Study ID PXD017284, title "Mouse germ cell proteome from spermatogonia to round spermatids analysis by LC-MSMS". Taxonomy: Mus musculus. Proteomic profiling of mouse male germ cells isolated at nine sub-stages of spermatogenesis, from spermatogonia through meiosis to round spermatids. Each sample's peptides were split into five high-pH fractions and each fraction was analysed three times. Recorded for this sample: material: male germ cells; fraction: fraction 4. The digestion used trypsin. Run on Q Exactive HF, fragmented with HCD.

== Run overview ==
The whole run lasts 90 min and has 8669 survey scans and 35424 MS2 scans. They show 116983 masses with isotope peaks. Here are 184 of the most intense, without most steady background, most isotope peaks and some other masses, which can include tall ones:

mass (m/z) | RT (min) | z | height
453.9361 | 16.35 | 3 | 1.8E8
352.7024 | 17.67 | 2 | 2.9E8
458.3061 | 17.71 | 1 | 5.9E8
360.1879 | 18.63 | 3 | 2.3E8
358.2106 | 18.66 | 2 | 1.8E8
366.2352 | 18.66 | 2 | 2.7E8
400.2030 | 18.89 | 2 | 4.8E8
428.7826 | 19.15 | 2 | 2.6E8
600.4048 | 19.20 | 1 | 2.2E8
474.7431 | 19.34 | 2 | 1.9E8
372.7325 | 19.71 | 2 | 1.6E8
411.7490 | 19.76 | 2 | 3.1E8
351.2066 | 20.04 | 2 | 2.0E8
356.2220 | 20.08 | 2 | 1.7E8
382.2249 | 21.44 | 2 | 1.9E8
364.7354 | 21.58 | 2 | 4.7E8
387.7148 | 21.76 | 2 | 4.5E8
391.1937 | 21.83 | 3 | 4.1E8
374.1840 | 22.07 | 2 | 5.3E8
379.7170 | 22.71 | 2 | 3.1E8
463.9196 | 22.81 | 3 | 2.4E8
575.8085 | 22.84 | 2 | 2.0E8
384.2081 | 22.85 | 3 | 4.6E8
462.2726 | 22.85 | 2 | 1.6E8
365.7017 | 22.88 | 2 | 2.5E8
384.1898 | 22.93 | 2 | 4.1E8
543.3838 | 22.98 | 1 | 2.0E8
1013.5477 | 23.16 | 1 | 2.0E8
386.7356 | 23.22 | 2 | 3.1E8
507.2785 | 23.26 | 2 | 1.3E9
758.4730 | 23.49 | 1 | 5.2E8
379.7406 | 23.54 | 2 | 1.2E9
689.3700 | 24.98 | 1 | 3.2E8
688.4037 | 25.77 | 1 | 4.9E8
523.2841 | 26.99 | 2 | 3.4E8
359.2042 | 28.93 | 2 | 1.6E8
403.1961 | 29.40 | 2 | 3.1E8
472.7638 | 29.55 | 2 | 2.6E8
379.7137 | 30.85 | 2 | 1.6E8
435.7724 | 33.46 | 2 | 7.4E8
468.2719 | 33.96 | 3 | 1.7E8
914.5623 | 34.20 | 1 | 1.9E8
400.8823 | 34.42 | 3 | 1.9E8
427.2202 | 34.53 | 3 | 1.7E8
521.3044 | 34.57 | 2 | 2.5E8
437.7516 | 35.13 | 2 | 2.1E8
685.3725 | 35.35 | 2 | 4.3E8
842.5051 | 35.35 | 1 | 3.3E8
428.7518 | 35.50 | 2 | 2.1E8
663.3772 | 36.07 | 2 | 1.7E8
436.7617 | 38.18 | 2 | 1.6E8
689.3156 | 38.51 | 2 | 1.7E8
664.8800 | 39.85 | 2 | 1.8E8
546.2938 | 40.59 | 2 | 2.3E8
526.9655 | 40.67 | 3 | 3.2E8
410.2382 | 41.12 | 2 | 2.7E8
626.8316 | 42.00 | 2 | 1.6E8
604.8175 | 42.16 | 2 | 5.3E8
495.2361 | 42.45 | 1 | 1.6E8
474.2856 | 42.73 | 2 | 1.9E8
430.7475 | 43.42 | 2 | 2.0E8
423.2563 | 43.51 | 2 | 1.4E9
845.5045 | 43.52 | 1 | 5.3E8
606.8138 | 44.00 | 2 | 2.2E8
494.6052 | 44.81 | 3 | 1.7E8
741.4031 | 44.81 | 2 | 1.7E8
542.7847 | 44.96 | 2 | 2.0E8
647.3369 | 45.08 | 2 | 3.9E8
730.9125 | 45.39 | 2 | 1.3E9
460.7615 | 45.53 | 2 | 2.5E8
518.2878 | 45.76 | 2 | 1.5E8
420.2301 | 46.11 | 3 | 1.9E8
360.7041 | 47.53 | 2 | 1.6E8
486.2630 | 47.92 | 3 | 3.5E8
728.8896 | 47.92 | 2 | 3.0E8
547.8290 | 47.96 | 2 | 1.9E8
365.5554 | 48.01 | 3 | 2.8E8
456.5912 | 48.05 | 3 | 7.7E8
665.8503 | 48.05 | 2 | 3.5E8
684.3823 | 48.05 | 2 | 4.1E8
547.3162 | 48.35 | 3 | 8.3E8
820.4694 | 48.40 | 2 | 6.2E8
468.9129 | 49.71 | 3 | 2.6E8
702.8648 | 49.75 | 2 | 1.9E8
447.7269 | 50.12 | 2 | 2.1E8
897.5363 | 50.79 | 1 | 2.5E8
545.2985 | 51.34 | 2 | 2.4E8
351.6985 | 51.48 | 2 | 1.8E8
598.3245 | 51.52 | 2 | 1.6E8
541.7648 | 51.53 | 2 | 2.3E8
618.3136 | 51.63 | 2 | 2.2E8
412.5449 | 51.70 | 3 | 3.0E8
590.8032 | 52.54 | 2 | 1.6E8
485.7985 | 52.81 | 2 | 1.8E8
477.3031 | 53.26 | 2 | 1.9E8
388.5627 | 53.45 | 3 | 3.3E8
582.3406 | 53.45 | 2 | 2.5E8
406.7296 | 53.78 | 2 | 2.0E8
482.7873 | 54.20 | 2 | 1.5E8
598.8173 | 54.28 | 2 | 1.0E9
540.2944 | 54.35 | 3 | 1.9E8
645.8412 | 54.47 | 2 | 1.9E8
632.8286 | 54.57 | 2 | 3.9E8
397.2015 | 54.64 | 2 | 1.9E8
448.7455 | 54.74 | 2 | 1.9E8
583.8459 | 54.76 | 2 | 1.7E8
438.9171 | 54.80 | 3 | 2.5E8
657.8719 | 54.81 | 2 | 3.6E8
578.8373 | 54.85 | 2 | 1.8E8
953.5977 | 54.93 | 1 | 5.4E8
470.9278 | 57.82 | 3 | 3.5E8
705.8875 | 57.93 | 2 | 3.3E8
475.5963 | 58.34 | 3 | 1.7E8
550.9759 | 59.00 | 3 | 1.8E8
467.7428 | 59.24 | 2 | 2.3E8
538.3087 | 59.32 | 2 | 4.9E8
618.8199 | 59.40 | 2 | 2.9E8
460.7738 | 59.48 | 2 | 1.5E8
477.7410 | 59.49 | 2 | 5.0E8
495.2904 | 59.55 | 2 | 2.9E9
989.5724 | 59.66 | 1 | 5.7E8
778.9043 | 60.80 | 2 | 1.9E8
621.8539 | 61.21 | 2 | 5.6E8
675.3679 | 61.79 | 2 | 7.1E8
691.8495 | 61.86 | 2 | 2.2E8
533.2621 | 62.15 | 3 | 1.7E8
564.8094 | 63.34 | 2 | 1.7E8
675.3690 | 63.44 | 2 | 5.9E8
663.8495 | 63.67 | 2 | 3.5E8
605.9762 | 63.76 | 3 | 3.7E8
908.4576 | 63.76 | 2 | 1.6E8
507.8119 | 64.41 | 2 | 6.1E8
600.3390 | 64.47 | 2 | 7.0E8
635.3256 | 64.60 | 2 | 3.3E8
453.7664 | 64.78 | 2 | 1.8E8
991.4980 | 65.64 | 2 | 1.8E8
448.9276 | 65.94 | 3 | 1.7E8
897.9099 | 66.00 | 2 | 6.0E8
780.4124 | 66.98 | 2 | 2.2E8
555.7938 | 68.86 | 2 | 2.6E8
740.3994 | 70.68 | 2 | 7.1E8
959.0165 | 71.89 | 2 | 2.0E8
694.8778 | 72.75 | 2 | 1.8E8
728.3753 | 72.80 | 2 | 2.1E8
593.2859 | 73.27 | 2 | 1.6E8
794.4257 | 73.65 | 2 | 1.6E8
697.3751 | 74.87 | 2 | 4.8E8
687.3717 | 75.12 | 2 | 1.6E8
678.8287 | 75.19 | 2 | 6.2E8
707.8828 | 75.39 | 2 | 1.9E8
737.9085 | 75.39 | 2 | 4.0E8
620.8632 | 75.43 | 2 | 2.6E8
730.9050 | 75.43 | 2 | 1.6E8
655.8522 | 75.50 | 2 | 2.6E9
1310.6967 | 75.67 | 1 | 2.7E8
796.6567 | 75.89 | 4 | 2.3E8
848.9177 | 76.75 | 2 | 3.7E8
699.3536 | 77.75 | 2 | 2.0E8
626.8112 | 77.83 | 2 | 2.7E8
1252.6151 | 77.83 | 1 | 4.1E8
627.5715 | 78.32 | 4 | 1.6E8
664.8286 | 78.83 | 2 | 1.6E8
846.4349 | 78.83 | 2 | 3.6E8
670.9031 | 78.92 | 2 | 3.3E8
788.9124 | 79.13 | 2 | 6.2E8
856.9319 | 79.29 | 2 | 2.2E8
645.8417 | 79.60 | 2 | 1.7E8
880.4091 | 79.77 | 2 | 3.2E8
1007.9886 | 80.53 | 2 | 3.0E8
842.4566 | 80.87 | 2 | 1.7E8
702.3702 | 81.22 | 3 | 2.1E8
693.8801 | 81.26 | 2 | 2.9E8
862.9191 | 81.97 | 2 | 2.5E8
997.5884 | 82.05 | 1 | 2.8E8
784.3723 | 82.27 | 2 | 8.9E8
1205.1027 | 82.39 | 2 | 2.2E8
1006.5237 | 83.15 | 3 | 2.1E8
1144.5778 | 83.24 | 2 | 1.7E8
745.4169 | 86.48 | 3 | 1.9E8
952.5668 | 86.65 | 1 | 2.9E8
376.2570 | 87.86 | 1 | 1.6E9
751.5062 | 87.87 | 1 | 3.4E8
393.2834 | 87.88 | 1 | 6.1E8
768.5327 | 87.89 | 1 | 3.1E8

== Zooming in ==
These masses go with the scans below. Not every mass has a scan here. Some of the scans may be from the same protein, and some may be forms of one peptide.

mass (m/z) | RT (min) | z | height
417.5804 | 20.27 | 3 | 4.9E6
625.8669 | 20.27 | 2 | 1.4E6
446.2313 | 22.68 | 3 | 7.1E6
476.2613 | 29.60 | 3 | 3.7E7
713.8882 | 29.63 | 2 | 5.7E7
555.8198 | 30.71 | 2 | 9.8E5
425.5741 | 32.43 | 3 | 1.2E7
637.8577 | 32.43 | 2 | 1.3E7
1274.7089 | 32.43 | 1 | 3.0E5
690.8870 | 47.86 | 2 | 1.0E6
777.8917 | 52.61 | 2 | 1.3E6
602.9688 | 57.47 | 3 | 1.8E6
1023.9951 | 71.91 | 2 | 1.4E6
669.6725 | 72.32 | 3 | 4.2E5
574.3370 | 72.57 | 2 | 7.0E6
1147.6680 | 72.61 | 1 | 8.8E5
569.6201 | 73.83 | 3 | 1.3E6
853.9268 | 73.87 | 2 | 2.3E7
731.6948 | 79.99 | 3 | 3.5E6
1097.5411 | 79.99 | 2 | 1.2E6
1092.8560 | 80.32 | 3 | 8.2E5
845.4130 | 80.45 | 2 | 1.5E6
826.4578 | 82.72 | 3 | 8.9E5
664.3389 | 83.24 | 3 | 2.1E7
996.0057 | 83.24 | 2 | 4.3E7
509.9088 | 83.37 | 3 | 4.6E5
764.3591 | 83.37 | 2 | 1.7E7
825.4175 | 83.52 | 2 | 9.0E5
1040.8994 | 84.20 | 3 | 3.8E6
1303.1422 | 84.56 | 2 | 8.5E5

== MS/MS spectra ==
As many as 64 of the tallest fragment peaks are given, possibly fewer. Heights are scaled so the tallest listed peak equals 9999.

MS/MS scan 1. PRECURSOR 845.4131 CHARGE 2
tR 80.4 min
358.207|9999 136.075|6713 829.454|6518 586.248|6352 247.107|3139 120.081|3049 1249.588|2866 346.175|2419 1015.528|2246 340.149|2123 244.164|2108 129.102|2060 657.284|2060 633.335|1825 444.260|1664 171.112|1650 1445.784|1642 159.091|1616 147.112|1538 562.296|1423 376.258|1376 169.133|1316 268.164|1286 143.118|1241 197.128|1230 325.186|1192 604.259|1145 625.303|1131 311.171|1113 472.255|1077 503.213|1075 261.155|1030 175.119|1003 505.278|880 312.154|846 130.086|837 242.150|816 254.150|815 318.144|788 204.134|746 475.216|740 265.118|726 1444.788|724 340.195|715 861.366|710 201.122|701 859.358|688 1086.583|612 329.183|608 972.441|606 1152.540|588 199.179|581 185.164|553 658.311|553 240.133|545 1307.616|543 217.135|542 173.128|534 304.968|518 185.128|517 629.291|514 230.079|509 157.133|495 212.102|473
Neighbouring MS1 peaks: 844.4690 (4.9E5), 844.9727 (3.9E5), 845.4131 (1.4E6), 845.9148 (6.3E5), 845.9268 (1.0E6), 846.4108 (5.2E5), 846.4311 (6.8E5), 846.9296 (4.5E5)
Peak annotations: 120.08 (imm(F)) | 129.10 (y1-H2O) | 130.09 (y1-NH3) | 136.08 (imm(Y)) | 143.12 (internal VA-CO) | 147.11 (y1) | 159.09 (imm(W)) | 169.13 (internal PV-CO) | 171.11 (internal VA) | 197.13 (internal PV) | 204.13 (y2) | 212.10 (internal PGG) | 247.11 (internal YT-H2O) | 261.16 (y3) | 265.12 (internal YT) | 268.16 (internal PVA) | 312.15 (a3) | 325.19 (internal PVAG) | 340.15 (b3) | 340.20 (y4-H2O) | 358.21 (y4) | 472.26 (internal PVAGF) | 475.22 (a4) | 503.21 (b4) | 505.28 (y5) | 562.30 (y6) | 586.25 (b5-H2O) | 604.26 (b5) | 633.34 (y7) | 657.28 (b6-H2O) | 829.45 (y9) | 861.37 (b7) | 1015.53 (y10)
Likeliest peptide: [Gln->pyro-Glu]-QEVYTAWPVAGFPGGK
Match confidence: 99%
Source protein: ATPase family gene 2 protein homolog A (Afg2a, Q3UMC0)

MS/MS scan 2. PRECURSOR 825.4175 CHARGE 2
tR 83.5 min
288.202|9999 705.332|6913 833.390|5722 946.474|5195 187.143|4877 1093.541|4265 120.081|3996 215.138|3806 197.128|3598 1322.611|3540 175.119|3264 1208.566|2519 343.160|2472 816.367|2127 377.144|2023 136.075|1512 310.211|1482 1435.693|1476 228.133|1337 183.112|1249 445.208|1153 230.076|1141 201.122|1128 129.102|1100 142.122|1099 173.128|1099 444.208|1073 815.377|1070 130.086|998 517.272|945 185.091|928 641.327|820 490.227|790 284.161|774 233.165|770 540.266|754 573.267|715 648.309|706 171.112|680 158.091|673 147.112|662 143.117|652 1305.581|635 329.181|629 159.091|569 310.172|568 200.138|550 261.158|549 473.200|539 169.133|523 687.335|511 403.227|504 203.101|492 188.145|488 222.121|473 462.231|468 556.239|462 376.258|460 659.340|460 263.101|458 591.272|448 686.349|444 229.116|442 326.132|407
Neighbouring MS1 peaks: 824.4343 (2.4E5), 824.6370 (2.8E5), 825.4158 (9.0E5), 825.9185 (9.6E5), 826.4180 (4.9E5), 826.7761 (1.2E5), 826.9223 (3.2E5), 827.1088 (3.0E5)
Peak annotations: 120.08 (imm(F)) | 158.09 (y1-NH3) | 175.12 (y1) | 187.14 (a2) | 188.15 (a2 isotope) | 197.13 (b2-H2O) | 200.14 (internal LN-CO) | 201.12 (internal DI-CO) | 215.14 (b2) | 228.13 (internal LN) | 229.12 (internal DI) | 230.08 (internal ND) | 233.17 (internal FL-CO) | 261.16 (internal FL) | 263.10 (internal DF) | 288.20 (y2) | 310.21 (b3-H2O) | 329.18 (internal TLN) | 343.16 (internal LND) | 377.14 (internal NDF) | 403.23 (y3) | 444.21 (internal TLND) | 490.23 (internal LNDF) | 517.27 (y4) | 540.27 (b5-NH3) | 648.31 (y5) | 686.35 (b6-H2O) | 687.34 (b6-NH3) | 705.33 (y6) | 815.38 (y7-H2O) | 816.37 (y7-NH3) | 833.39 (y7) | 946.47 (y8) | 1093.54 (y9) | 1208.57 (y10) | 1305.58 (y11-NH3) | 1322.61 (y11) | 1435.69 (y12)
Likeliest peptide: ITLNDFLQGMNDIR
Match confidence: 99%
Source protein: ATPase family gene 2 protein homolog A (Afg2a, Q3UMC0)

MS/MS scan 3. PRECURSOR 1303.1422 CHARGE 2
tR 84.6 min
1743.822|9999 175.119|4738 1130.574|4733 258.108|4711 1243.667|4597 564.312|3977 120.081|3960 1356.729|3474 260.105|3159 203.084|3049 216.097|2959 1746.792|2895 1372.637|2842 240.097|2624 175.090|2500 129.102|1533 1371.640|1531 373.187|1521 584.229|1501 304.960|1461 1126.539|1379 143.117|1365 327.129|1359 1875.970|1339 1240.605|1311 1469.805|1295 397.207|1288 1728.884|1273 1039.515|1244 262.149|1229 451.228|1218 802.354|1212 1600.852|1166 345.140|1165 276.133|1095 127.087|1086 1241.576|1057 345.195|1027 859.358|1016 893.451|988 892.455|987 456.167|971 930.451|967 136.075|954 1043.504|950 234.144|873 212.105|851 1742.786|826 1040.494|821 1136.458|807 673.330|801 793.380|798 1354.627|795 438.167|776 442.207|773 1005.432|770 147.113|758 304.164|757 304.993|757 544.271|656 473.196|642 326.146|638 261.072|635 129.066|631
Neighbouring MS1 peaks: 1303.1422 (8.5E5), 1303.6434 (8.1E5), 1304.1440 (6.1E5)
Peak annotations: 120.08 (imm(F)) | 129.10 (y1-H2O) | 136.08 (imm(Y)) | 147.11 (y1) | 216.10 (internal QS) | 234.14 (y2) | 240.10 (b2-H2O) | 258.11 (b2) | 260.11 (internal QM) | 276.13 (internal QF) | 327.13 (b3-H2O) | 345.14 (b3) | 373.19 (internal QMI) | 397.21 (y3) | 456.17 (b4-NH3) | 473.20 (b4) | 544.27 (y4) | 584.23 (b5-H2O) | 673.33 (y5) | 802.35 (y6) | 859.36 (b7-H2O) | 893.45 (b15-H2O++) | 930.45 (y7) | 1005.43 (b8) | 1130.57 (y9) | 1136.46 (b9) | 1243.67 (y10) | 1356.73 (y11) | 1469.81 (y12) | 1600.85 (y13) | 1875.97 (y15)
Likeliest peptide: EQSQEQFQMIIISLKEEFYSK
Match confidence: 99%
Source protein: Structural maintenance of chromosomes protein 1B (Smc1b, Q920F6)

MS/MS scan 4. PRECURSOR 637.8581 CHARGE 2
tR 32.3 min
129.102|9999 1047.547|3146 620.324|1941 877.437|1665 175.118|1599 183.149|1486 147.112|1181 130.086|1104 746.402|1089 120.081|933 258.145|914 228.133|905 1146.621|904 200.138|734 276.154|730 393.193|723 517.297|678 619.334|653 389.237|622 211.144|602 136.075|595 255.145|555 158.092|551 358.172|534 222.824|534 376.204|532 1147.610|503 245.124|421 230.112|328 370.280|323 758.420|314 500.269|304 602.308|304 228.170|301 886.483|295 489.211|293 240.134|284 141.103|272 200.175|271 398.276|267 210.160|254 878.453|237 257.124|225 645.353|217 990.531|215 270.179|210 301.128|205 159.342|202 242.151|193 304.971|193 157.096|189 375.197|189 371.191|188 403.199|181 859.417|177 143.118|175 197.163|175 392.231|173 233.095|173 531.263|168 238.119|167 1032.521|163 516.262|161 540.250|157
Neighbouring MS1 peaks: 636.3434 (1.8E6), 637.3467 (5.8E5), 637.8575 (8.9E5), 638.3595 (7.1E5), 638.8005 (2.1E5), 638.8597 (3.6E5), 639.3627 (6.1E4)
Peak annotations: 129.10 (y1-H2O) | 130.09 (y1-NH3) | 147.11 (y1) | 200.18 (a2) | 210.16 (b2-H2O) | 211.14 (b2-NH3) | 228.17 (b2) | 258.15 (y2-H2O) | 270.18 (internal VGI) | 276.15 (y2) | 358.17 (internal TQQ) | 370.28 (a4) | 371.19 (internal QLE) | 389.24 (y3) | 398.28 (b4) | 403.20 (internal GIMT) | 489.21 (internal MTQQ) | 500.27 (y4-NH3) | 517.30 (y4) | 645.35 (y5) | 746.40 (y6) | 758.42 (b7) | 877.44 (y7) | 886.48 (b8) | 990.53 (y8) | 1047.55 (y9) | 1146.62 (y10)
Likeliest peptide: KVGIMTQQLEK
Match confidence: 99%
Source protein: Structural maintenance of chromosomes protein 1B (Smc1b, Q920F6)

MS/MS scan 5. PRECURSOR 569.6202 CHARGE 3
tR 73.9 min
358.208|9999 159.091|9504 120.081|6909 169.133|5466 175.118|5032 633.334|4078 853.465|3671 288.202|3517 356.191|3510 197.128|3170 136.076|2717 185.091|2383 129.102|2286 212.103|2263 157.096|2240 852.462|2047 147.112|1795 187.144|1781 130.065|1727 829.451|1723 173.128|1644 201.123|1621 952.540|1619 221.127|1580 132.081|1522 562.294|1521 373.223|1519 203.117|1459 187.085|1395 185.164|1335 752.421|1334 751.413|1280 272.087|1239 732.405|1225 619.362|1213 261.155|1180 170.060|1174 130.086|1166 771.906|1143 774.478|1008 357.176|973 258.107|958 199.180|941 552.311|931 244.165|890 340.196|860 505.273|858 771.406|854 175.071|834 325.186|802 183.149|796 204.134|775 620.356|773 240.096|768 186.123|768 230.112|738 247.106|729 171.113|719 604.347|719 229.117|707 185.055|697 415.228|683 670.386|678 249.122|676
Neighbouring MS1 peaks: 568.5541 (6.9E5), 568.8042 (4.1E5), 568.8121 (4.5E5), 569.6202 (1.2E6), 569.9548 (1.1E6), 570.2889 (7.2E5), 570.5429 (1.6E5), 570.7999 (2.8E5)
Against scan 1, the neutral mass is about 17.03 Da heavier. The peaks in common include that scan's y1, y2, y3, y4, y5, y6, y7 and y9. Moved by the same mass: that scan's b3 to 357.18.
Peak annotations: 120.08 (imm(F)) | 129.10 (y1-H2O) | 130.09 (y1-NH3) | 136.08 (imm(Y)) | 147.11 (y1) | 159.09 (imm(W)) | 186.12 (y2-H2O) | 204.13 (y2) | 212.10 (internal PGG) | 230.11 (a2) | 240.10 (b2-H2O) | 258.11 (b2) | 261.16 (y3) | 325.19 (internal PVAG) | 340.20 (y4-H2O) | 357.18 (b3) | 358.21 (y4) | 415.23 (y9++) | 505.27 (y5) | 562.29 (y6) | 633.33 (y7) | 732.41 (y8) | 829.45 (y9)
Likeliest peptide: QEVYTAWPVAGFPGGK
Match confidence: 99%
Source protein: ATPase family gene 2 protein homolog A (Afg2a, Q3UMC0)

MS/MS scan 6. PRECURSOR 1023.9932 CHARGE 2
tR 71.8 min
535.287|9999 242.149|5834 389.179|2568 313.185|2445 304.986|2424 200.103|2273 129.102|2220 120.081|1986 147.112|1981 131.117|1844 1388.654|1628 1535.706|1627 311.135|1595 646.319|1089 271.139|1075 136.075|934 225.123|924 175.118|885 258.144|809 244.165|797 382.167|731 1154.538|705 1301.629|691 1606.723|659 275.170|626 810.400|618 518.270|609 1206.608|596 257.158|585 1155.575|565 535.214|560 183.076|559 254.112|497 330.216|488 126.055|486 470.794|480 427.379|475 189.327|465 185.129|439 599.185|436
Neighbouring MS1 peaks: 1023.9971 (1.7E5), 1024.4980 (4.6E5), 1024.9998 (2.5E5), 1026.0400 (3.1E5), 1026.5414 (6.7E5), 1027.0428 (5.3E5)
Peak annotations: 120.08 (imm(F)) | 129.10 (y1-H2O) | 136.08 (imm(Y)) | 147.11 (y1) | 200.10 (internal QA) | 225.12 (b2-NH3) | 242.15 (b2) | 257.16 (y2-H2O) | 258.14 (y2-NH3) | 271.14 (internal AQA) | 275.17 (y2) | 313.19 (b3) | 389.18 (internal QPY) | 518.27 (y4-NH3) | 535.29 (y4) | 646.32 (y5-NH3) | 810.40 (y6) | 1154.54 (y9) | 1301.63 (y10) | 1388.65 (y11) | 1535.71 (y12) | 1606.72 (y13)
Likeliest peptide: IQAQAFSFDQTFQPYQK
Match confidence: 99%
Source protein: Cilia- and flagella-associated protein 300 (Cfap300, Q8CC70)

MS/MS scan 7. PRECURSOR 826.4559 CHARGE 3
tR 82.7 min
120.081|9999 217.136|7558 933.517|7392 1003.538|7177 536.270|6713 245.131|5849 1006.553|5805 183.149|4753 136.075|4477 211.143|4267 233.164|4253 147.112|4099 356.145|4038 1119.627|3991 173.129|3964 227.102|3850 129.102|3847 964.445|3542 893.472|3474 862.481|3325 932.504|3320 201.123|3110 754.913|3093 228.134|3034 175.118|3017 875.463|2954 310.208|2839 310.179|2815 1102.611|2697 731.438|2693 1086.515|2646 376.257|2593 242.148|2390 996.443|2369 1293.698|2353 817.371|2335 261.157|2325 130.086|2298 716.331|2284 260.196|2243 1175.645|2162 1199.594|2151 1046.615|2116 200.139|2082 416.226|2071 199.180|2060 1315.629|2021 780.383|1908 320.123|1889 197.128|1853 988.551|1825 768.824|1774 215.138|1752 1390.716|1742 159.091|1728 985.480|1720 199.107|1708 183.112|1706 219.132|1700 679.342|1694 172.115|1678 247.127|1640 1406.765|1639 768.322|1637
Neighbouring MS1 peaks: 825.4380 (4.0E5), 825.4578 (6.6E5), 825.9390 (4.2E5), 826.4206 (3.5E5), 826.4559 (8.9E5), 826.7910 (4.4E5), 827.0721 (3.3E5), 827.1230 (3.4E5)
Peak annotations: 129.10 (y1-H2O) | 130.09 (y1-NH3) | 147.11 (y1) | 201.12 (a2) | 260.20 (y2) | 679.34 (b6) | 780.38 (b7) | 875.46 (b8-H2O) | 893.47 (b8) | 932.50 (y8) | 988.55 (b9-H2O) | 1003.54 (y9) | 1006.55 (b9) | 1102.61 (y10) | 1119.63 (b10)
Likeliest peptide: EVEAHLTLLLQQVASQENTLLK
Match confidence: 90%
Source protein: Structural maintenance of chromosomes protein 1B (Smc1b, Q920F6)
Likely co-fragmented peptide: SLGISPFHEFAEVVFTANDSGPR, 3+, precursor 826.40. Ions: 175.12 (y1) | 416.23 (y4) | 716.33 (y7) | 964.45 (y9) | 1315.63 (b12)

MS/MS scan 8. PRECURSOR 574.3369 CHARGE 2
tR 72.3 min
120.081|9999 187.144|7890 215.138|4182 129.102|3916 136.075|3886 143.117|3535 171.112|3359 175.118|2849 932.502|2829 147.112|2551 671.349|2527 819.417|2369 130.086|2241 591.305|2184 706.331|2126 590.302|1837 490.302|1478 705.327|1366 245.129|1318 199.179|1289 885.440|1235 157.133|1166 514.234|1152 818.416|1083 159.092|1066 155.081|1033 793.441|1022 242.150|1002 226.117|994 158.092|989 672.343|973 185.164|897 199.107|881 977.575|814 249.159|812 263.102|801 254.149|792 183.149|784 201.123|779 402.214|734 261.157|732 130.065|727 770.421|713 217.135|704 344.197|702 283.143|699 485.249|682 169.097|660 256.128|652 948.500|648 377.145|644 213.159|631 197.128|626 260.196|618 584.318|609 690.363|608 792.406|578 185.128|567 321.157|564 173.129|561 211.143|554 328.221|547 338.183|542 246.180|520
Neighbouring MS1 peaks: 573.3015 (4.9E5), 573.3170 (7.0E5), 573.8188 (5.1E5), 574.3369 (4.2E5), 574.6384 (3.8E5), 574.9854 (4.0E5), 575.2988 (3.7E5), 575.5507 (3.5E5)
Peak annotations: 120.08 (imm(F)) | 129.10 (y1-H2O) | 130.09 (y1-NH3) | 143.12 (a2) | 147.11 (y1) | 171.11 (b2) | 242.15 (b3) | 260.20 (y2) | 793.44 (y7)
Likeliest peptide: AVALDGTLFLK
Match confidence: 99%
Source protein: Structural maintenance of chromosomes protein 1B (Smc1b, Q920F6)

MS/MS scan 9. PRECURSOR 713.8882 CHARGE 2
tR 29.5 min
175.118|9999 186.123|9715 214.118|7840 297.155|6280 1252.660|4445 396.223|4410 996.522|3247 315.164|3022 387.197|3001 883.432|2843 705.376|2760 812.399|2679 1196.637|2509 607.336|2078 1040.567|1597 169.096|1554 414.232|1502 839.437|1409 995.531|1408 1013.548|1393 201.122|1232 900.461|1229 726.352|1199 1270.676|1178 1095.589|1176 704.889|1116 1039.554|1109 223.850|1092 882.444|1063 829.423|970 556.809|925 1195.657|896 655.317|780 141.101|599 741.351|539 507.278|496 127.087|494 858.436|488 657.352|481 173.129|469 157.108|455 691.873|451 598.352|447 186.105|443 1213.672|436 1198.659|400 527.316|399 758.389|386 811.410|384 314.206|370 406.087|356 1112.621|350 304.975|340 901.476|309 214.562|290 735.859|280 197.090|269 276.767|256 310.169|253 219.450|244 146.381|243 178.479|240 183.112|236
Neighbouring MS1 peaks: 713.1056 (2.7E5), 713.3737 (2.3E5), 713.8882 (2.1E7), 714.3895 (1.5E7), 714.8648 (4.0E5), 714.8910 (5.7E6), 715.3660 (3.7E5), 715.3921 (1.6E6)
Peak annotations: 157.11 (y1-H2O) | 173.13 (internal VT-CO) | 175.12 (y1) | 183.11 (internal VT-H2O) | 186.12 (a2) | 197.09 (b2-NH3) | 201.12 (internal VT) | 214.12 (b2) | 297.16 (b3-H2O) | 314.21 (internal TVL) | 315.16 (b3) | 387.20 (y3) | 396.22 (b4-H2O) | 414.23 (b4) | 507.28 (y9++) | 527.32 (b5) | 556.81 (y10++) | 598.35 (b6) | 607.34 (y11++) | 704.89 (precursor-H2O++) | 705.38 (precursor-NH3++) | 741.35 (y6-NH3) | 758.39 (y6) | 811.41 (y7-H2O) | 812.40 (y7-NH3) | 829.42 (y7) | 882.44 (y8-H2O) | 883.43 (y8-NH3) | 900.46 (y8) | 995.53 (y9-H2O) | 996.52 (y9-NH3) | 1013.55 (y9) | 1040.57 (b10) | 1095.59 (y10-NH3) | 1112.62 (y10) | 1195.66 (y11-H2O) | 1196.64 (y11-NH3) | 1213.67 (y11) | 1252.66 (b12)
Likeliest peptide: NVTVLAATNRPDR
Match confidence: 99%
Source protein: ATPase family gene 2 protein homolog A (Afg2a, Q3UMC0)

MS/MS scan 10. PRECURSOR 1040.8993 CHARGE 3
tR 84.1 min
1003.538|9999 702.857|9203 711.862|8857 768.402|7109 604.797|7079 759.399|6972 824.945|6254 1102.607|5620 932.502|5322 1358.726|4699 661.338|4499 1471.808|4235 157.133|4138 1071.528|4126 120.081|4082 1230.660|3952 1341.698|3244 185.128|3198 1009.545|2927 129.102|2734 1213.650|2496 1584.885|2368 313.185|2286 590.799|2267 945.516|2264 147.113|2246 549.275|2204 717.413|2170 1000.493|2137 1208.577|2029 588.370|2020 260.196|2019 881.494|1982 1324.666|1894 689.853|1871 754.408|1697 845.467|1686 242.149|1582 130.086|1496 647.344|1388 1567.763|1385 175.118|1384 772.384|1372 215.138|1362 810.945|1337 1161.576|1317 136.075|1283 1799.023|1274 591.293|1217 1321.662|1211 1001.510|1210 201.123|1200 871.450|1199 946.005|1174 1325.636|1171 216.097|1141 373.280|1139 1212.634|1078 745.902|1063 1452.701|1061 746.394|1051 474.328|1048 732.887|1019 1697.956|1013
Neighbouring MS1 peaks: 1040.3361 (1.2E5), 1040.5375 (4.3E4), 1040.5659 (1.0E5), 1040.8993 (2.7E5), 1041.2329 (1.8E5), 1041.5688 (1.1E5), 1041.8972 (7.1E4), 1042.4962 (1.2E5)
Peak annotations: 129.10 (y1-H2O) | 130.09 (y1-NH3) | 147.11 (y1) | 157.13 (a2) | 185.13 (b2) | 215.14 (internal LT) | 216.10 (internal QS) | 242.15 (internal LQ) | 260.20 (y2) | 313.19 (b3) | 373.28 (y3) | 474.33 (y4) | 588.37 (y5) | 604.80 (b11++) | 661.34 (b12++) | 702.86 (b13-H2O++) | 711.86 (b13++) | 717.41 (y6) | 759.40 (b14-H2O++) | 768.40 (b14++) | 772.38 (b7) | 824.95 (b15++) | 845.47 (y7) | 871.45 (b8) | 881.49 (b16++) | 932.50 (y8) | 945.52 (b17++) | 1000.49 (b9) | 1003.54 (y9) | 1009.55 (b18++) | 1071.53 (b10) | 1102.61 (y10) | 1208.58 (b11) | 1213.65 (y11-NH3) | 1230.66 (y11) | 1321.66 (b12) | 1341.70 (y12-NH3) | 1358.73 (y12) | 1471.81 (y13) | 1584.89 (y14) | 1799.02 (y16)
Likeliest peptide: ALQSDKEVEAHLTLLLQQVASQENTLLK isolated at M+1
Match confidence: 99%
Source protein: Structural maintenance of chromosomes protein 1B (Smc1b, Q920F6)

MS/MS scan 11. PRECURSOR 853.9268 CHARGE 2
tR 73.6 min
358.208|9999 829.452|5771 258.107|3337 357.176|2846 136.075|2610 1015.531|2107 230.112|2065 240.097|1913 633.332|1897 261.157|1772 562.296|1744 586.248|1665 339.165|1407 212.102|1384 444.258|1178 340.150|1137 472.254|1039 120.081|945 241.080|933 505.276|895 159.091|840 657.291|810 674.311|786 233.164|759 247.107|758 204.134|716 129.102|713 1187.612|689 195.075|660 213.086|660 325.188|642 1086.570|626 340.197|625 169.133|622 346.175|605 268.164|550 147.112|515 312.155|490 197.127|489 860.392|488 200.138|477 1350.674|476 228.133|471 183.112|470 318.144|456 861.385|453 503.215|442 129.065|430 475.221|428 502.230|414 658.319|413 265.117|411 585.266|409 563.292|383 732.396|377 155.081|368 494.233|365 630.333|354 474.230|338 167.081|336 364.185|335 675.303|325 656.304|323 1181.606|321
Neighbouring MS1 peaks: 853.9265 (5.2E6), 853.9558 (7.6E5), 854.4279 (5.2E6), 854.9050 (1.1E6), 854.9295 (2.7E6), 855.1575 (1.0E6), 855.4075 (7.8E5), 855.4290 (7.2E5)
The same neutral mass as scan 5, at another charge and at about the same time. Recurring here: that scan's y2, y3, y4, y5, y6, y7, y8 and y9.
Peak annotations: 120.08 (imm(F)) | 129.07 (internal AG) | 129.10 (y1-H2O) | 136.08 (imm(Y)) | 147.11 (y1) | 155.08 (internal PG) | 159.09 (imm(W)) | 169.13 (internal PV-CO) | 197.13 (internal PV) | 204.13 (y2) | 212.10 (internal PGG) | 228.13 (internal VAG) | 230.11 (a2) | 240.10 (b2-H2O) | 241.08 (b2-NH3) | 247.11 (internal YT-H2O) | 258.11 (b2) | 261.16 (y3) | 265.12 (internal YT) | 268.16 (internal PVA) | 325.19 (internal PVAG) | 339.17 (b3-H2O) | 340.15 (b3-NH3) | 340.20 (y4-H2O) | 346.18 (internal VYT-H2O) | 357.18 (b3) | 358.21 (y4) | 364.19 (internal VYT) | 472.25 (internal PVAGF) | 502.23 (b4-H2O) | 503.22 (b4-NH3) | 505.28 (y5) | 562.30 (y6) | 633.33 (y7) | 674.31 (b6-H2O) | 675.30 (b6-NH3) | 732.40 (y8) | 829.45 (y9) | 860.39 (b7-H2O) | 861.39 (b7-NH3) | 1015.53 (y10) | 1086.57 (y11) | 1187.61 (y12) | 1350.67 (y13)
Likeliest peptide: QEVYTAWPVAGFPGGK
Match confidence: 99%
Source protein: ATPase family gene 2 protein homolog A (Afg2a, Q3UMC0)

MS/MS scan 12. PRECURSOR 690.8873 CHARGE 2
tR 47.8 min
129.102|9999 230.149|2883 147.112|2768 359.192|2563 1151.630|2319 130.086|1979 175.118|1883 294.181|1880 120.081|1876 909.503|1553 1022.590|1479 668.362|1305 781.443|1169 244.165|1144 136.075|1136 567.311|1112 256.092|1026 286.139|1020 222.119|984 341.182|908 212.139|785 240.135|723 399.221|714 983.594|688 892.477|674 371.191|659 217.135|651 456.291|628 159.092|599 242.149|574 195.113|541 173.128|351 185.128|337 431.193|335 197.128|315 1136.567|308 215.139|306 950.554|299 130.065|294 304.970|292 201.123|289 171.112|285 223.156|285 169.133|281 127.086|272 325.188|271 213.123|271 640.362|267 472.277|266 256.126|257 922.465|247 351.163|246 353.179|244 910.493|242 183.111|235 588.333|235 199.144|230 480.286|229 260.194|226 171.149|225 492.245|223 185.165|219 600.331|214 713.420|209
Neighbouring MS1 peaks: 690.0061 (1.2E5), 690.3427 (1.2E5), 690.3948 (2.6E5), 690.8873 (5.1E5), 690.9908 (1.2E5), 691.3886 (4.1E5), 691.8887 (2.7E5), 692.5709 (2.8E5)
Peak annotations: 120.08 (imm(F)) | 129.10 (y1-H2O) | 130.09 (y1-NH3) | 147.11 (y1) | 197.13 (internal IT-H2O) | 212.14 (b2-H2O) | 213.12 (b2-NH3) | 215.14 (internal IT) | 230.15 (b2) | 242.15 (internal IQ) | 294.18 (y2) | 341.18 (b3-H2O) | 353.18 (internal EIQ-H2O) | 359.19 (b3) | 371.19 (internal EIQ) | 399.22 (b7-NH3++) | 472.28 (b4) | 480.29 (y4) | 567.31 (y5) | 600.33 (b5) | 640.36 (y11++) | 668.36 (y6) | 713.42 (b6) | 781.44 (y7) | 892.48 (y8-NH3) | 909.50 (y8) | 1022.59 (y9) | 1151.63 (y10)
Likeliest peptide: TKEIQITSSVFK
Match confidence: 99%
Source protein: Cilia- and flagella-associated protein 300 (Cfap300, Q8CC70)

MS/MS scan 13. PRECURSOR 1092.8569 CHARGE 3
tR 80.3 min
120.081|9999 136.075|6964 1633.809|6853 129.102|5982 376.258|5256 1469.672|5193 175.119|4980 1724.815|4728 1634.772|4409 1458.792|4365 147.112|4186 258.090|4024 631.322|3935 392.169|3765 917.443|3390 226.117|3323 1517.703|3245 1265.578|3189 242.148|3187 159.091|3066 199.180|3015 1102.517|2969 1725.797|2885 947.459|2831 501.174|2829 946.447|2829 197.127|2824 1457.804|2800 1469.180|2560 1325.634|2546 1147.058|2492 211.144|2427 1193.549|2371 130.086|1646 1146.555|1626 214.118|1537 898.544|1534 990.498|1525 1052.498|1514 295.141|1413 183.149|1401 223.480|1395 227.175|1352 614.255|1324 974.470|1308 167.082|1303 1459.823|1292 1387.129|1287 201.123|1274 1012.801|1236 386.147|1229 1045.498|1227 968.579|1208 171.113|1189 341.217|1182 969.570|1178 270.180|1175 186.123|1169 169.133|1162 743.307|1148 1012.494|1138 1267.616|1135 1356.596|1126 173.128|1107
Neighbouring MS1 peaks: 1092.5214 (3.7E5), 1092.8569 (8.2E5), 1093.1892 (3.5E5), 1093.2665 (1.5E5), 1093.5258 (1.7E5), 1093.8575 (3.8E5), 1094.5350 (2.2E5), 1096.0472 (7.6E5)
Peak annotations: no assignments
Likeliest peptide: not identified

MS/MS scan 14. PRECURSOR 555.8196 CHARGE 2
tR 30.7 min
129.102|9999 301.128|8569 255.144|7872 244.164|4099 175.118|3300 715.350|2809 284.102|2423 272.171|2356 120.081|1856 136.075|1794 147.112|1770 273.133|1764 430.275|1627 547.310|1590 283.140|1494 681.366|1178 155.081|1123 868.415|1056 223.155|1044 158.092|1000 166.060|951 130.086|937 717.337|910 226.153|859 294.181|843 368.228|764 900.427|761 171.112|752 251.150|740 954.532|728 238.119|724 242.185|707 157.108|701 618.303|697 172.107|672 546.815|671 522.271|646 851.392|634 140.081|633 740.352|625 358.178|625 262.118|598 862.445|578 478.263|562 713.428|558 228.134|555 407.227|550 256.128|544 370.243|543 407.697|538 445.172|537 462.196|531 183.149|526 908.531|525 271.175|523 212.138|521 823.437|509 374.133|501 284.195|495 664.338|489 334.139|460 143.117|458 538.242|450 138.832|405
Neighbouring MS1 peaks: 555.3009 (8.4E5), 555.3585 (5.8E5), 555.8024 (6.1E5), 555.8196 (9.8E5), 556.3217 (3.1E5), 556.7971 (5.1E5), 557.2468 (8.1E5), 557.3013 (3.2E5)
Peak annotations: 157.11 (y1-H2O) | 158.09 (y1-NH3) | 175.12 (y1) | 271.18 (y2-NH3) | 430.28 (y4) | 546.82 (precursor-H2O++) | 547.31 (precursor-NH3++) | 664.34 (b6-NH3) | 681.37 (b6) | 823.44 (b8) | 954.53 (y9)
Likeliest peptide: RPQALDAALR
Match confidence: 75%
Source protein: ATPase family gene 2 protein homolog A (Afg2a, Q3UMC0), if the peptide is right

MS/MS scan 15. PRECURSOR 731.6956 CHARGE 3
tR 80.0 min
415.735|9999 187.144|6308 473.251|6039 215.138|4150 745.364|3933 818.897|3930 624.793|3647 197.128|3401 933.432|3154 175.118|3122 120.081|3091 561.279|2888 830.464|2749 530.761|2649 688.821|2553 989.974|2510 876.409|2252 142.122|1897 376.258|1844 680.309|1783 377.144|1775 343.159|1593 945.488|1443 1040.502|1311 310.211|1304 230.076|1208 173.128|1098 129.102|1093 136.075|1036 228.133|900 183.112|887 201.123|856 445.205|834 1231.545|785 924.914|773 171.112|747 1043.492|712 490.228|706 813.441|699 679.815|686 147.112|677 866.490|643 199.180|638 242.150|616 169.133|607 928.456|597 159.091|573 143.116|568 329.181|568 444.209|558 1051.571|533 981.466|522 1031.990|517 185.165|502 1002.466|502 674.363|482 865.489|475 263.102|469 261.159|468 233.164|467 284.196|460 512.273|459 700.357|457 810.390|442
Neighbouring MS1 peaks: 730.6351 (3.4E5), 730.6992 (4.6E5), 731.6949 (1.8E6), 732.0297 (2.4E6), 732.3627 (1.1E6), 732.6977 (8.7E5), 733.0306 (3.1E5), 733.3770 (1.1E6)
Peak annotations: 120.08 (imm(F)) | 175.12 (y1) | 187.14 (a2) | 197.13 (b2-H2O) | 215.14 (b2) | 228.13 (internal LN) | 230.08 (internal ND) | 233.16 (internal FL-CO) | 242.15 (internal LQ) | 261.16 (internal FL) | 263.10 (internal DF) | 310.21 (b3-H2O) | 329.18 (internal TLN) | 343.16 (internal LND) | 377.14 (internal NDF) | 415.74 (y7++) | 444.21 (internal TLND) | 473.25 (y8++) | 490.23 (internal LNDF) | 530.76 (y9++) | 561.28 (y5) | 624.79 (y11++) | 679.82 (y12-H2O++) | 680.31 (y12-NH3++) | 688.82 (y12++) | 700.36 (y6-NH3) | 745.36 (y13++) | 810.39 (y14-NH3++) | 813.44 (y7-NH3) | 818.90 (y14++) | 830.46 (y7) | 876.41 (y15++) | 924.91 (y16-NH3++) | 928.46 (y8-NH3) | 933.43 (y16++) | 981.47 (y17-NH3++) | 989.97 (y17++) | 1031.99 (y18-NH3++) | 1040.50 (y18++) | 1043.49 (y9-NH3)
Likeliest peptide: ITLNDFLQGMN[Deamidated]DIRPSAMR
Match confidence: 99%
Source protein: ATPase family gene 2 protein homolog A (Afg2a, Q3UMC0)

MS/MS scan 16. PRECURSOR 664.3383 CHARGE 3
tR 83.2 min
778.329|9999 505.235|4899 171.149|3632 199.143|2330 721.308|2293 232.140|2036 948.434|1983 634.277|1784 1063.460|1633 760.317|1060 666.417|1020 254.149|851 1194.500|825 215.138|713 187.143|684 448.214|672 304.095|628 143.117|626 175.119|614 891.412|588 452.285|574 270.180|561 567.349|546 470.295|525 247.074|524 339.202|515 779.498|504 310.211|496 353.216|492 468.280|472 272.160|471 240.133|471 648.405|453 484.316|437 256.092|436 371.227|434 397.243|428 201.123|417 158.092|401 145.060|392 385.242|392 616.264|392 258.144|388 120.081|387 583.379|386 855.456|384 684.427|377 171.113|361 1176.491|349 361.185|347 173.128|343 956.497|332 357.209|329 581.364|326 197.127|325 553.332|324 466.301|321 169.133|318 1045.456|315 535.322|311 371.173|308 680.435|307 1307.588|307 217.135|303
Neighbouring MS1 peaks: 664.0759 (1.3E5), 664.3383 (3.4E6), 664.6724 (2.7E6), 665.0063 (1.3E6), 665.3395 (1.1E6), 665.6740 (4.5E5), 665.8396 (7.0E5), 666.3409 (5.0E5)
Peak annotations: 143.12 (internal VA-CO) | 145.06 (internal GS) | 158.09 (y1-NH3) | 171.11 (internal VA) | 171.15 (a2) | 173.13 (internal SL-CO) | 175.12 (y1) | 187.14 (internal LT-CO) | 197.13 (internal LT-H2O) | 199.14 (b2) | 201.12 (internal SL) | 215.14 (internal LT) | 232.14 (y2) | 240.13 (internal VAS-H2O) | 247.07 (internal MD) | 254.15 (internal ASL-H2O) | 258.14 (internal VAS) | 270.18 (b3) | 272.16 (internal ASL) | 304.10 (internal MDG) | 339.20 (b4-H2O) | 357.21 (b4) | 361.19 (y3) | 371.23 (internal VASL) | 385.24 (internal ASLL) | 448.21 (y4) | 452.29 (b5-H2O) | 470.30 (b5) | 505.24 (y5) | 583.38 (b6) | 616.26 (y6-H2O) | 634.28 (y6) | 666.42 (b7-H2O) | 684.43 (b7) | 721.31 (y7) | 760.32 (y8-H2O) | 778.33 (y8) | 779.50 (b8-H2O) | 891.41 (y9) | 948.43 (y10) | 1045.46 (y11-H2O) | 1063.46 (y11) | 1176.49 (y12-H2O) | 1194.50 (y12) | 1307.59 (y13)
Likeliest peptide: VVASLLTLMDGIGSEGSEGR
Match confidence: 99%
Source protein: ATPase family gene 2 protein homolog A (Afg2a, Q3UMC0)

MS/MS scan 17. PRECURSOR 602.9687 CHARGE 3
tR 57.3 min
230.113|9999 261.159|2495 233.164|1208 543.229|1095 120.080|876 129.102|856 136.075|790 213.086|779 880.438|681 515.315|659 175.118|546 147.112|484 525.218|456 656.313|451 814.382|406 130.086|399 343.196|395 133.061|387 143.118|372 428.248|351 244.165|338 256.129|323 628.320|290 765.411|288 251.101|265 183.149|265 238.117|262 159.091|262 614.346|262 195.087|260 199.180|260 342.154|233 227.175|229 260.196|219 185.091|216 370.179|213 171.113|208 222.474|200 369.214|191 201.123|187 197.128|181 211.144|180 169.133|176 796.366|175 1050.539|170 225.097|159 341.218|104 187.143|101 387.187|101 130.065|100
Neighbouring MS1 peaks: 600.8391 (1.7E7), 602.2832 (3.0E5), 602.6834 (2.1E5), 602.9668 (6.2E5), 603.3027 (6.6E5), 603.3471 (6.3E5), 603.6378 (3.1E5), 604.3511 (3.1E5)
Peak annotations: 120.08 (imm(F)) | 129.10 (y1-H2O) | 130.09 (y1-NH3) | 136.08 (imm(Y)) | 147.11 (y1) | 195.09 (b2) | 201.12 (y4-NH3++) | 238.12 (internal PSA-H2O) | 256.13 (internal PSA) | 260.20 (y2) | 342.15 (b3) | 369.21 (internal PSAI) | 370.18 (b7-H2O++) | 387.19 (internal TGID) | 515.32 (y5) | 525.22 (b5-H2O) | 543.23 (b5) | 628.32 (a6) | 656.31 (b6) | 765.41 (y7) | 796.37 (b8-H2O) | 814.38 (b8) | 880.44 (y8) | 1050.54 (y10)
Likeliest peptide: HGFSNITGIDYSPSAIK
Match confidence: 99%
Source protein: EEF1A lysine methyltransferase 2 (Eef1akmt2, Q9D853)

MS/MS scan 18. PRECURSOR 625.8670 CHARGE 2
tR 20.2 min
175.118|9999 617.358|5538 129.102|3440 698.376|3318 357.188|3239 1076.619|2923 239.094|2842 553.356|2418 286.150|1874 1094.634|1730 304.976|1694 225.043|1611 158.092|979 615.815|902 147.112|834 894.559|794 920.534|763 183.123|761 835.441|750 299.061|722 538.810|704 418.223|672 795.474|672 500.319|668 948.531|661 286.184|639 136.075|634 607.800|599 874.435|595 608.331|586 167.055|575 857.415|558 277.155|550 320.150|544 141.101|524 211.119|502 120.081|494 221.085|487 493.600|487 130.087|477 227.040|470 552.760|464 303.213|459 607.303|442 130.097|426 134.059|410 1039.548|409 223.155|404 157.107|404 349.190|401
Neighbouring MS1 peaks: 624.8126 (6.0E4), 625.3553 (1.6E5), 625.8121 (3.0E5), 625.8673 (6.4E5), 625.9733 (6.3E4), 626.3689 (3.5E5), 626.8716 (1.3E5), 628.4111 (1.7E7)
Peak annotations: 157.11 (y1-H2O) | 158.09 (y1-NH3) | 175.12 (y1) | 211.12 (b2-NH3) | 286.18 (y2-NH3) | 303.21 (y2) | 357.19 (b3) | 418.22 (b7++) | 538.81 (b9++) | 553.36 (y4) | 617.36 (precursor-NH3++) | 698.38 (b6) | 795.47 (y6) | 835.44 (b7) | 920.53 (a8) | 948.53 (b8) | 1076.62 (b9) | 1094.63 (y9)
Likeliest peptide: RAEVLEHLKR
Match confidence: 99%
Source protein: Structural maintenance of chromosomes protein 1B (Smc1b, Q920F6)

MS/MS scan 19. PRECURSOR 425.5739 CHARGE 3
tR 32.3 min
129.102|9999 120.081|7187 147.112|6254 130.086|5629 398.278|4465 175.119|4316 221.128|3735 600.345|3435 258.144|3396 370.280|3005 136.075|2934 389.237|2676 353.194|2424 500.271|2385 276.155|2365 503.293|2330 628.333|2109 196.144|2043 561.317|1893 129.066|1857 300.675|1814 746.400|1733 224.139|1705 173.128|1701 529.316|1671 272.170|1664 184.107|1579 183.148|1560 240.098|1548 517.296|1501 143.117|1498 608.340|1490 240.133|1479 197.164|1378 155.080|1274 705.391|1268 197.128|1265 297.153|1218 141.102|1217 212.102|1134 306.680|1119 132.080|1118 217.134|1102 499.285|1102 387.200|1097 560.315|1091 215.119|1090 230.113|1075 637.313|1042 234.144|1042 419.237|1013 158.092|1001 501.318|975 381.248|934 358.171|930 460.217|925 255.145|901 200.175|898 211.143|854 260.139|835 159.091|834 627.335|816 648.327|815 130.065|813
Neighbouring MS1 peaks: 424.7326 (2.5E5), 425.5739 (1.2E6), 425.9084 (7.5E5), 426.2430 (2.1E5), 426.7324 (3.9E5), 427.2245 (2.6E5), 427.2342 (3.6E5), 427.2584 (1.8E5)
The same neutral mass as scan 4, at another charge and at about the same time. Shared peaks include that scan's b4, y1, y2, y3, y4 and y6.
Peak annotations: 129.10 (y1-H2O) | 130.09 (y1-NH3) | 147.11 (y1) | 200.18 (a2) | 211.14 (b2-NH3) | 258.14 (y2-H2O) | 276.16 (y2) | 306.68 (b6-H2O++) | 358.17 (internal TQQ) | 370.28 (a4) | 381.25 (b4-NH3) | 389.24 (y3) | 398.28 (b4) | 499.29 (y4-H2O) | 500.27 (y4-NH3) | 501.32 (a5) | 517.30 (y4) | 529.32 (b5) | 628.33 (y5-NH3) | 746.40 (y6)
Likeliest peptide: KVGIMTQQLEK
Match confidence: 99%
Source protein: Structural maintenance of chromosomes protein 1B (Smc1b, Q920F6)

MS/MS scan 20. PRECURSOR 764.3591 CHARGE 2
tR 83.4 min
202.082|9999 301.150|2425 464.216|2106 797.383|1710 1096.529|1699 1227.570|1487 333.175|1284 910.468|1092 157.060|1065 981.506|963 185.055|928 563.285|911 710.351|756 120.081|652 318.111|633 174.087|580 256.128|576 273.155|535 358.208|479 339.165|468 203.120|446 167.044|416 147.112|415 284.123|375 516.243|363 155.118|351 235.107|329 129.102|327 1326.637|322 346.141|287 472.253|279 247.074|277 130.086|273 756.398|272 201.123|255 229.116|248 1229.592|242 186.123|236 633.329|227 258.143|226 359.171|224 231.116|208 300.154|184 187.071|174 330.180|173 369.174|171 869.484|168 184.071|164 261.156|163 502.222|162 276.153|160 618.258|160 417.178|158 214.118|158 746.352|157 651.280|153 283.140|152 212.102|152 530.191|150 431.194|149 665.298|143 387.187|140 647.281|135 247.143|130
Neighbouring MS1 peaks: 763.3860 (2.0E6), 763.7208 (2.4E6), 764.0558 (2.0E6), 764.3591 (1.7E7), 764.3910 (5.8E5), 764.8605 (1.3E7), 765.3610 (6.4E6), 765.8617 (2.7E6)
Peak annotations: 120.08 (imm(F)) | 129.10 (y1-H2O) | 130.09 (y1-NH3) | 147.11 (y1) | 174.09 (a2) | 184.07 (b2-H2O) | 185.06 (b2-NH3) | 186.12 (internal NV-CO) | 187.07 (internal DA) | 201.12 (internal LS) | 202.08 (b2) | 203.12 (internal VM-CO) | 214.12 (internal NV) | 231.12 (internal VM) | 235.11 (internal SF) | 247.07 (internal MD) | 247.14 (internal FV) | 258.14 (y2-H2O) | 273.16 (a3) | 276.15 (y2) | 283.14 (b3-H2O) | 284.12 (b3-NH3) | 300.15 (internal DAL) | 301.15 (b3) | 318.11 (internal MDA) | 333.18 (y3) | 346.14 (internal VMD) | 387.19 (internal DALS) | 417.18 (internal VMDA) | 431.19 (internal MDAL) | 464.22 (y4) | 530.19 (b5-NH3) | 563.29 (y5) | 618.26 (b6) | 710.35 (y6) | 797.38 (y7) | 910.47 (y8) | 981.51 (y9) | 1096.53 (y10) | 1227.57 (y11) | 1326.64 (y12)
Likeliest peptide: SNVMDALSFVMGEK
Match confidence: 99%
Source protein: Structural maintenance of chromosomes protein 1B (Smc1b, Q920F6)

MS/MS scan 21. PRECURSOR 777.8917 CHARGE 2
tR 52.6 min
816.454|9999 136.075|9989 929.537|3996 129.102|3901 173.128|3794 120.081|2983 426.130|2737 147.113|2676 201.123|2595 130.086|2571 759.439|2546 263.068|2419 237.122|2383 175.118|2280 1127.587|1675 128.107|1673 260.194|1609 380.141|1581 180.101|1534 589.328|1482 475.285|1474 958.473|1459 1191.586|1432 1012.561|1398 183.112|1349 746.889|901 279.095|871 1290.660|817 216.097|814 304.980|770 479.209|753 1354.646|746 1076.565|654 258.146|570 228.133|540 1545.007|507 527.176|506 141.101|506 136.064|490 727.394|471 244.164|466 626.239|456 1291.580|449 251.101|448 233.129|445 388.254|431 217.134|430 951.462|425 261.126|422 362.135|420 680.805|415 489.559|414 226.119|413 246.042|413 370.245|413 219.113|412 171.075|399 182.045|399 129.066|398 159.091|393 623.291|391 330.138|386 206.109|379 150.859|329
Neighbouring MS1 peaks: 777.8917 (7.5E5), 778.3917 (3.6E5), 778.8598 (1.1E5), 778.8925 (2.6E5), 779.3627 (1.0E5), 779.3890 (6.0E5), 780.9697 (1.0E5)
Peak annotations: 129.10 (y1-H2O) | 130.09 (y1-NH3) | 136.08 (imm(Y)) | 147.11 (y1) | 173.13 (a2) | 183.11 (b2-H2O) | 201.12 (b2) | 216.10 (internal SQ) | 228.13 (internal LN) | 233.13 (internal M[Oxidation]I-CO) | 251.10 (internal YD-CO) | 260.19 (y2) | 261.13 (internal M[Oxidation]I) | 263.07 (internal DM[Oxidation]) | 279.10 (internal YD) | 330.14 (internal NSQ) | 362.14 (internal TYD-H2O) | 370.25 (y3-H2O) | 380.14 (internal TYD) | 388.25 (y3) | 426.13 (internal YDM[Oxidation]) | 475.29 (y4) | 479.21 (b4) | 527.18 (internal TYDM[Oxidation]) | 589.33 (y5) | 626.24 (b5) | 759.44 (y7) | 816.45 (y8) | 929.54 (y9) | 1076.57 (y10) | 1191.59 (y11) | 1290.66 (y12-CH4SO) | 1354.65 (y12)
Likeliest peptide: VTYDM[Oxidation]IGGLNSQLK
Match confidence: 99%
Source protein: ATPase family gene 2 protein homolog A (Afg2a, Q3UMC0)

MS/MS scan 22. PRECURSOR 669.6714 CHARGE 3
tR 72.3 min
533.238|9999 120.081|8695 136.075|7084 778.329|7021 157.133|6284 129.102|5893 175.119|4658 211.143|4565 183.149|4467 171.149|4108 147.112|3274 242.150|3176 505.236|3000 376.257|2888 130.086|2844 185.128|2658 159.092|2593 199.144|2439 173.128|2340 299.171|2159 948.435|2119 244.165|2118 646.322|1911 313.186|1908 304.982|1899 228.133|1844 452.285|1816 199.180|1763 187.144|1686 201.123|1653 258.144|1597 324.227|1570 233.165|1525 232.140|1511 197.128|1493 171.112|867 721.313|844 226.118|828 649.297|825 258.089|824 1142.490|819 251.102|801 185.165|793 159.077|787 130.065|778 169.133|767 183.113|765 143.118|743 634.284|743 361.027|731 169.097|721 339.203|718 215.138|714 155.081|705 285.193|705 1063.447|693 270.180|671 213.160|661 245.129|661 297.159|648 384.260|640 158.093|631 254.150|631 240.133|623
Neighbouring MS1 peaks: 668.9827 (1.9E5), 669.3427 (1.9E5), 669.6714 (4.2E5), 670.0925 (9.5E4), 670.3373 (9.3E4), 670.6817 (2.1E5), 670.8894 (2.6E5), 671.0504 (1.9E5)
Compared with scan 16, the neutral mass is about 16.00 Da heavier. Shared peaks include scan 16's b3, y1, y2, y5, y6, y7, y8 and y10.
Peak annotations: 158.09 (y1-NH3) | 171.15 (a2) | 175.12 (y1) | 199.14 (b2) | 228.13 (internal GIG) | 232.14 (y2) | 240.13 (internal VAS-H2O) | 258.14 (internal VAS) | 270.18 (b3) | 339.20 (b4-H2O) | 452.29 (b5-H2O) | 505.24 (y5) | 634.28 (y6) | 721.31 (y7) | 778.33 (y8) | 948.44 (y10)
Likeliest peptide: VVASLLTLM[Oxidation]DGIGSEGSEGR
Match confidence: 99%
Source protein: ATPase family gene 2 protein homolog A (Afg2a, Q3UMC0)

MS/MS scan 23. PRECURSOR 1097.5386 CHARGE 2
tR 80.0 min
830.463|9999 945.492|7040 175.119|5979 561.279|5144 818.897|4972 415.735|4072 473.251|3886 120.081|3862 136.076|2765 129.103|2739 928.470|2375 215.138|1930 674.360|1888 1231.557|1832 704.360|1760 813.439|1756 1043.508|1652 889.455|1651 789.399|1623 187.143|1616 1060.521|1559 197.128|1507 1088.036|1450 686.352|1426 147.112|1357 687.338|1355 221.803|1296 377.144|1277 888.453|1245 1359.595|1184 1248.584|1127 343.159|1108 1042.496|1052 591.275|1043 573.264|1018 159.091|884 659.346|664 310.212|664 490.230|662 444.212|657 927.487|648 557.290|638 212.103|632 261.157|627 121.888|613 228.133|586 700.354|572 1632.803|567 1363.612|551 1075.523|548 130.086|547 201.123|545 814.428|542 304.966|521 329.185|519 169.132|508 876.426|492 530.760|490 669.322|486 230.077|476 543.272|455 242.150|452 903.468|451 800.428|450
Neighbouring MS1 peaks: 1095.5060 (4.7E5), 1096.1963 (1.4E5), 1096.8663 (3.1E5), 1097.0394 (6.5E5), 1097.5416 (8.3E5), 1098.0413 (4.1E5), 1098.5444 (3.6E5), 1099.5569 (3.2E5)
Peak annotations: 120.08 (imm(F)) | 175.12 (y1) | 187.14 (a2) | 197.13 (b2-H2O) | 215.14 (b2) | 228.13 (internal LN) | 230.08 (internal ND) | 242.15 (internal LQ) | 261.16 (internal FL) | 310.21 (b3-H2O) | 343.16 (internal LND) | 377.14 (internal NDF) | 490.23 (internal LNDF) | 530.76 (y9++) | 543.27 (y5-H2O) | 557.29 (b5) | 561.28 (y5) | 686.35 (b6-H2O) | 687.34 (b6-NH3) | 700.35 (y6-NH3) | 704.36 (b6) | 800.43 (b7-NH3) | 813.44 (y7-NH3) | 818.90 (y14++) | 830.46 (y7) | 927.49 (b8-H2O) | 928.47 (b8-NH3) | 945.49 (b8) | 1042.50 (y9-H2O) | 1043.51 (y9-H2O isotope) | 1060.52 (y9) | 1088.04 (precursor-H2O++) | 1231.56 (b11-NH3) | 1248.58 (b11) | 1359.60 (y12-NH3) | 1363.61 (b12) | 1632.80 (b14)
Likeliest peptide: ITLNDFLQGMN[Deamidated]DIRPSAMR isolated at M+1
Match confidence: 90%
Source protein: ATPase family gene 2 protein homolog A (Afg2a, Q3UMC0)

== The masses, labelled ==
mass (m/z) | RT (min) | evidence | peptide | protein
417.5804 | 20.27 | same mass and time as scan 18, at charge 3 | RAEVLEHLKR | Smc1b
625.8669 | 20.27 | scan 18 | RAEVLEHLKR | Smc1b
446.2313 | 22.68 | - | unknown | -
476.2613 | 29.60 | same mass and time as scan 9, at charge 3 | NVTVLAATNRPDR | Afg2a
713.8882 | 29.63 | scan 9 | NVTVLAATNRPDR | Afg2a
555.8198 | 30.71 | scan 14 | RPQALDAALR (uncertain) | Afg2a, if the peptide is right
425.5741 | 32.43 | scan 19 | KVGIMTQQLEK | Smc1b
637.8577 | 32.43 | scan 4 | KVGIMTQQLEK | Smc1b
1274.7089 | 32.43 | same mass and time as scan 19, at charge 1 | KVGIMTQQLEK | Smc1b
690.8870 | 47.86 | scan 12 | TKEIQITSSVFK | Cfap300
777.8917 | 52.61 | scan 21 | VTYDM[Oxidation]IGGLNSQLK | Afg2a
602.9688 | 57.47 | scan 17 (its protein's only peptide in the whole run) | HGFSNITGIDYSPSAIK | Eef1akmt2 (rests on one peptide)
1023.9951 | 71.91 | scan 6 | IQAQAFSFDQTFQPYQK | Cfap300
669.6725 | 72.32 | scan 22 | VVASLLTLM[Oxidation]DGIGSEGSEGR | Afg2a
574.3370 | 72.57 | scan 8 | AVALDGTLFLK | Smc1b
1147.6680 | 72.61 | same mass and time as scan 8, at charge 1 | AVALDGTLFLK | Smc1b
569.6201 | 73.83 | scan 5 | QEVYTAWPVAGFPGGK | Afg2a
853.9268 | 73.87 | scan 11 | QEVYTAWPVAGFPGGK | Afg2a
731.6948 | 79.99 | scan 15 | ITLNDFLQGMN[Deamidated]DIRPSAMR | Afg2a
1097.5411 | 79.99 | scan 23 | ITLNDFLQGMN[Deamidated]DIRPSAMR isolated at M+1 | Afg2a
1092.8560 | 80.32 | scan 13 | unknown | -
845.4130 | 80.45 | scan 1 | [Gln->pyro-Glu]-QEVYTAWPVAGFPGGK | Afg2a
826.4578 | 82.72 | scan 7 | EVEAHLTLLLQQVASQENTLLK | Smc1b
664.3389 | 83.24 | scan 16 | VVASLLTLMDGIGSEGSEGR | Afg2a
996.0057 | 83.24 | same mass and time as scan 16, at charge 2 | VVASLLTLMDGIGSEGSEGR | Afg2a
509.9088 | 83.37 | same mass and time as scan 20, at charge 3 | SNVMDALSFVMGEK | Smc1b
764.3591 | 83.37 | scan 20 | SNVMDALSFVMGEK | Smc1b
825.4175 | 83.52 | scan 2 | ITLNDFLQGMNDIR | Afg2a
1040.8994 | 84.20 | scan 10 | ALQSDKEVEAHLTLLLQQVASQENTLLK isolated at M+1 | Smc1b
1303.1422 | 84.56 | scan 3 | EQSQEQFQMIIISLKEEFYSK | Smc1b

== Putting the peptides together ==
- Scans 1, 2, 5, 9, 11, 15, 16, 21, 22 and 23: 6 peptides of ATPase family gene 2 protein homolog A (Afg2a, Q3UMC0). These scans cover residues 94-109, 350-363, 473-492, 597-615 and 765-777 of its 893 residues. Scan 14 may belong here too.
- Scans 3, 4, 7, 8, 10, 18, 19 and 20: 7 peptides of Structural maintenance of chromosomes protein 1B (Smc1b, Q920F6). These scans cover residues 39-52, 385-395, 500-509, 638-648, 987-1014 and 1171-1191 of its 1248 residues.
- Scans 6 and 12: 2 peptides of Cilia- and flagella-associated protein 300 (Cfap300, Q8CC70). These scans cover residues 43-59 and 210-221 of its 267 residues.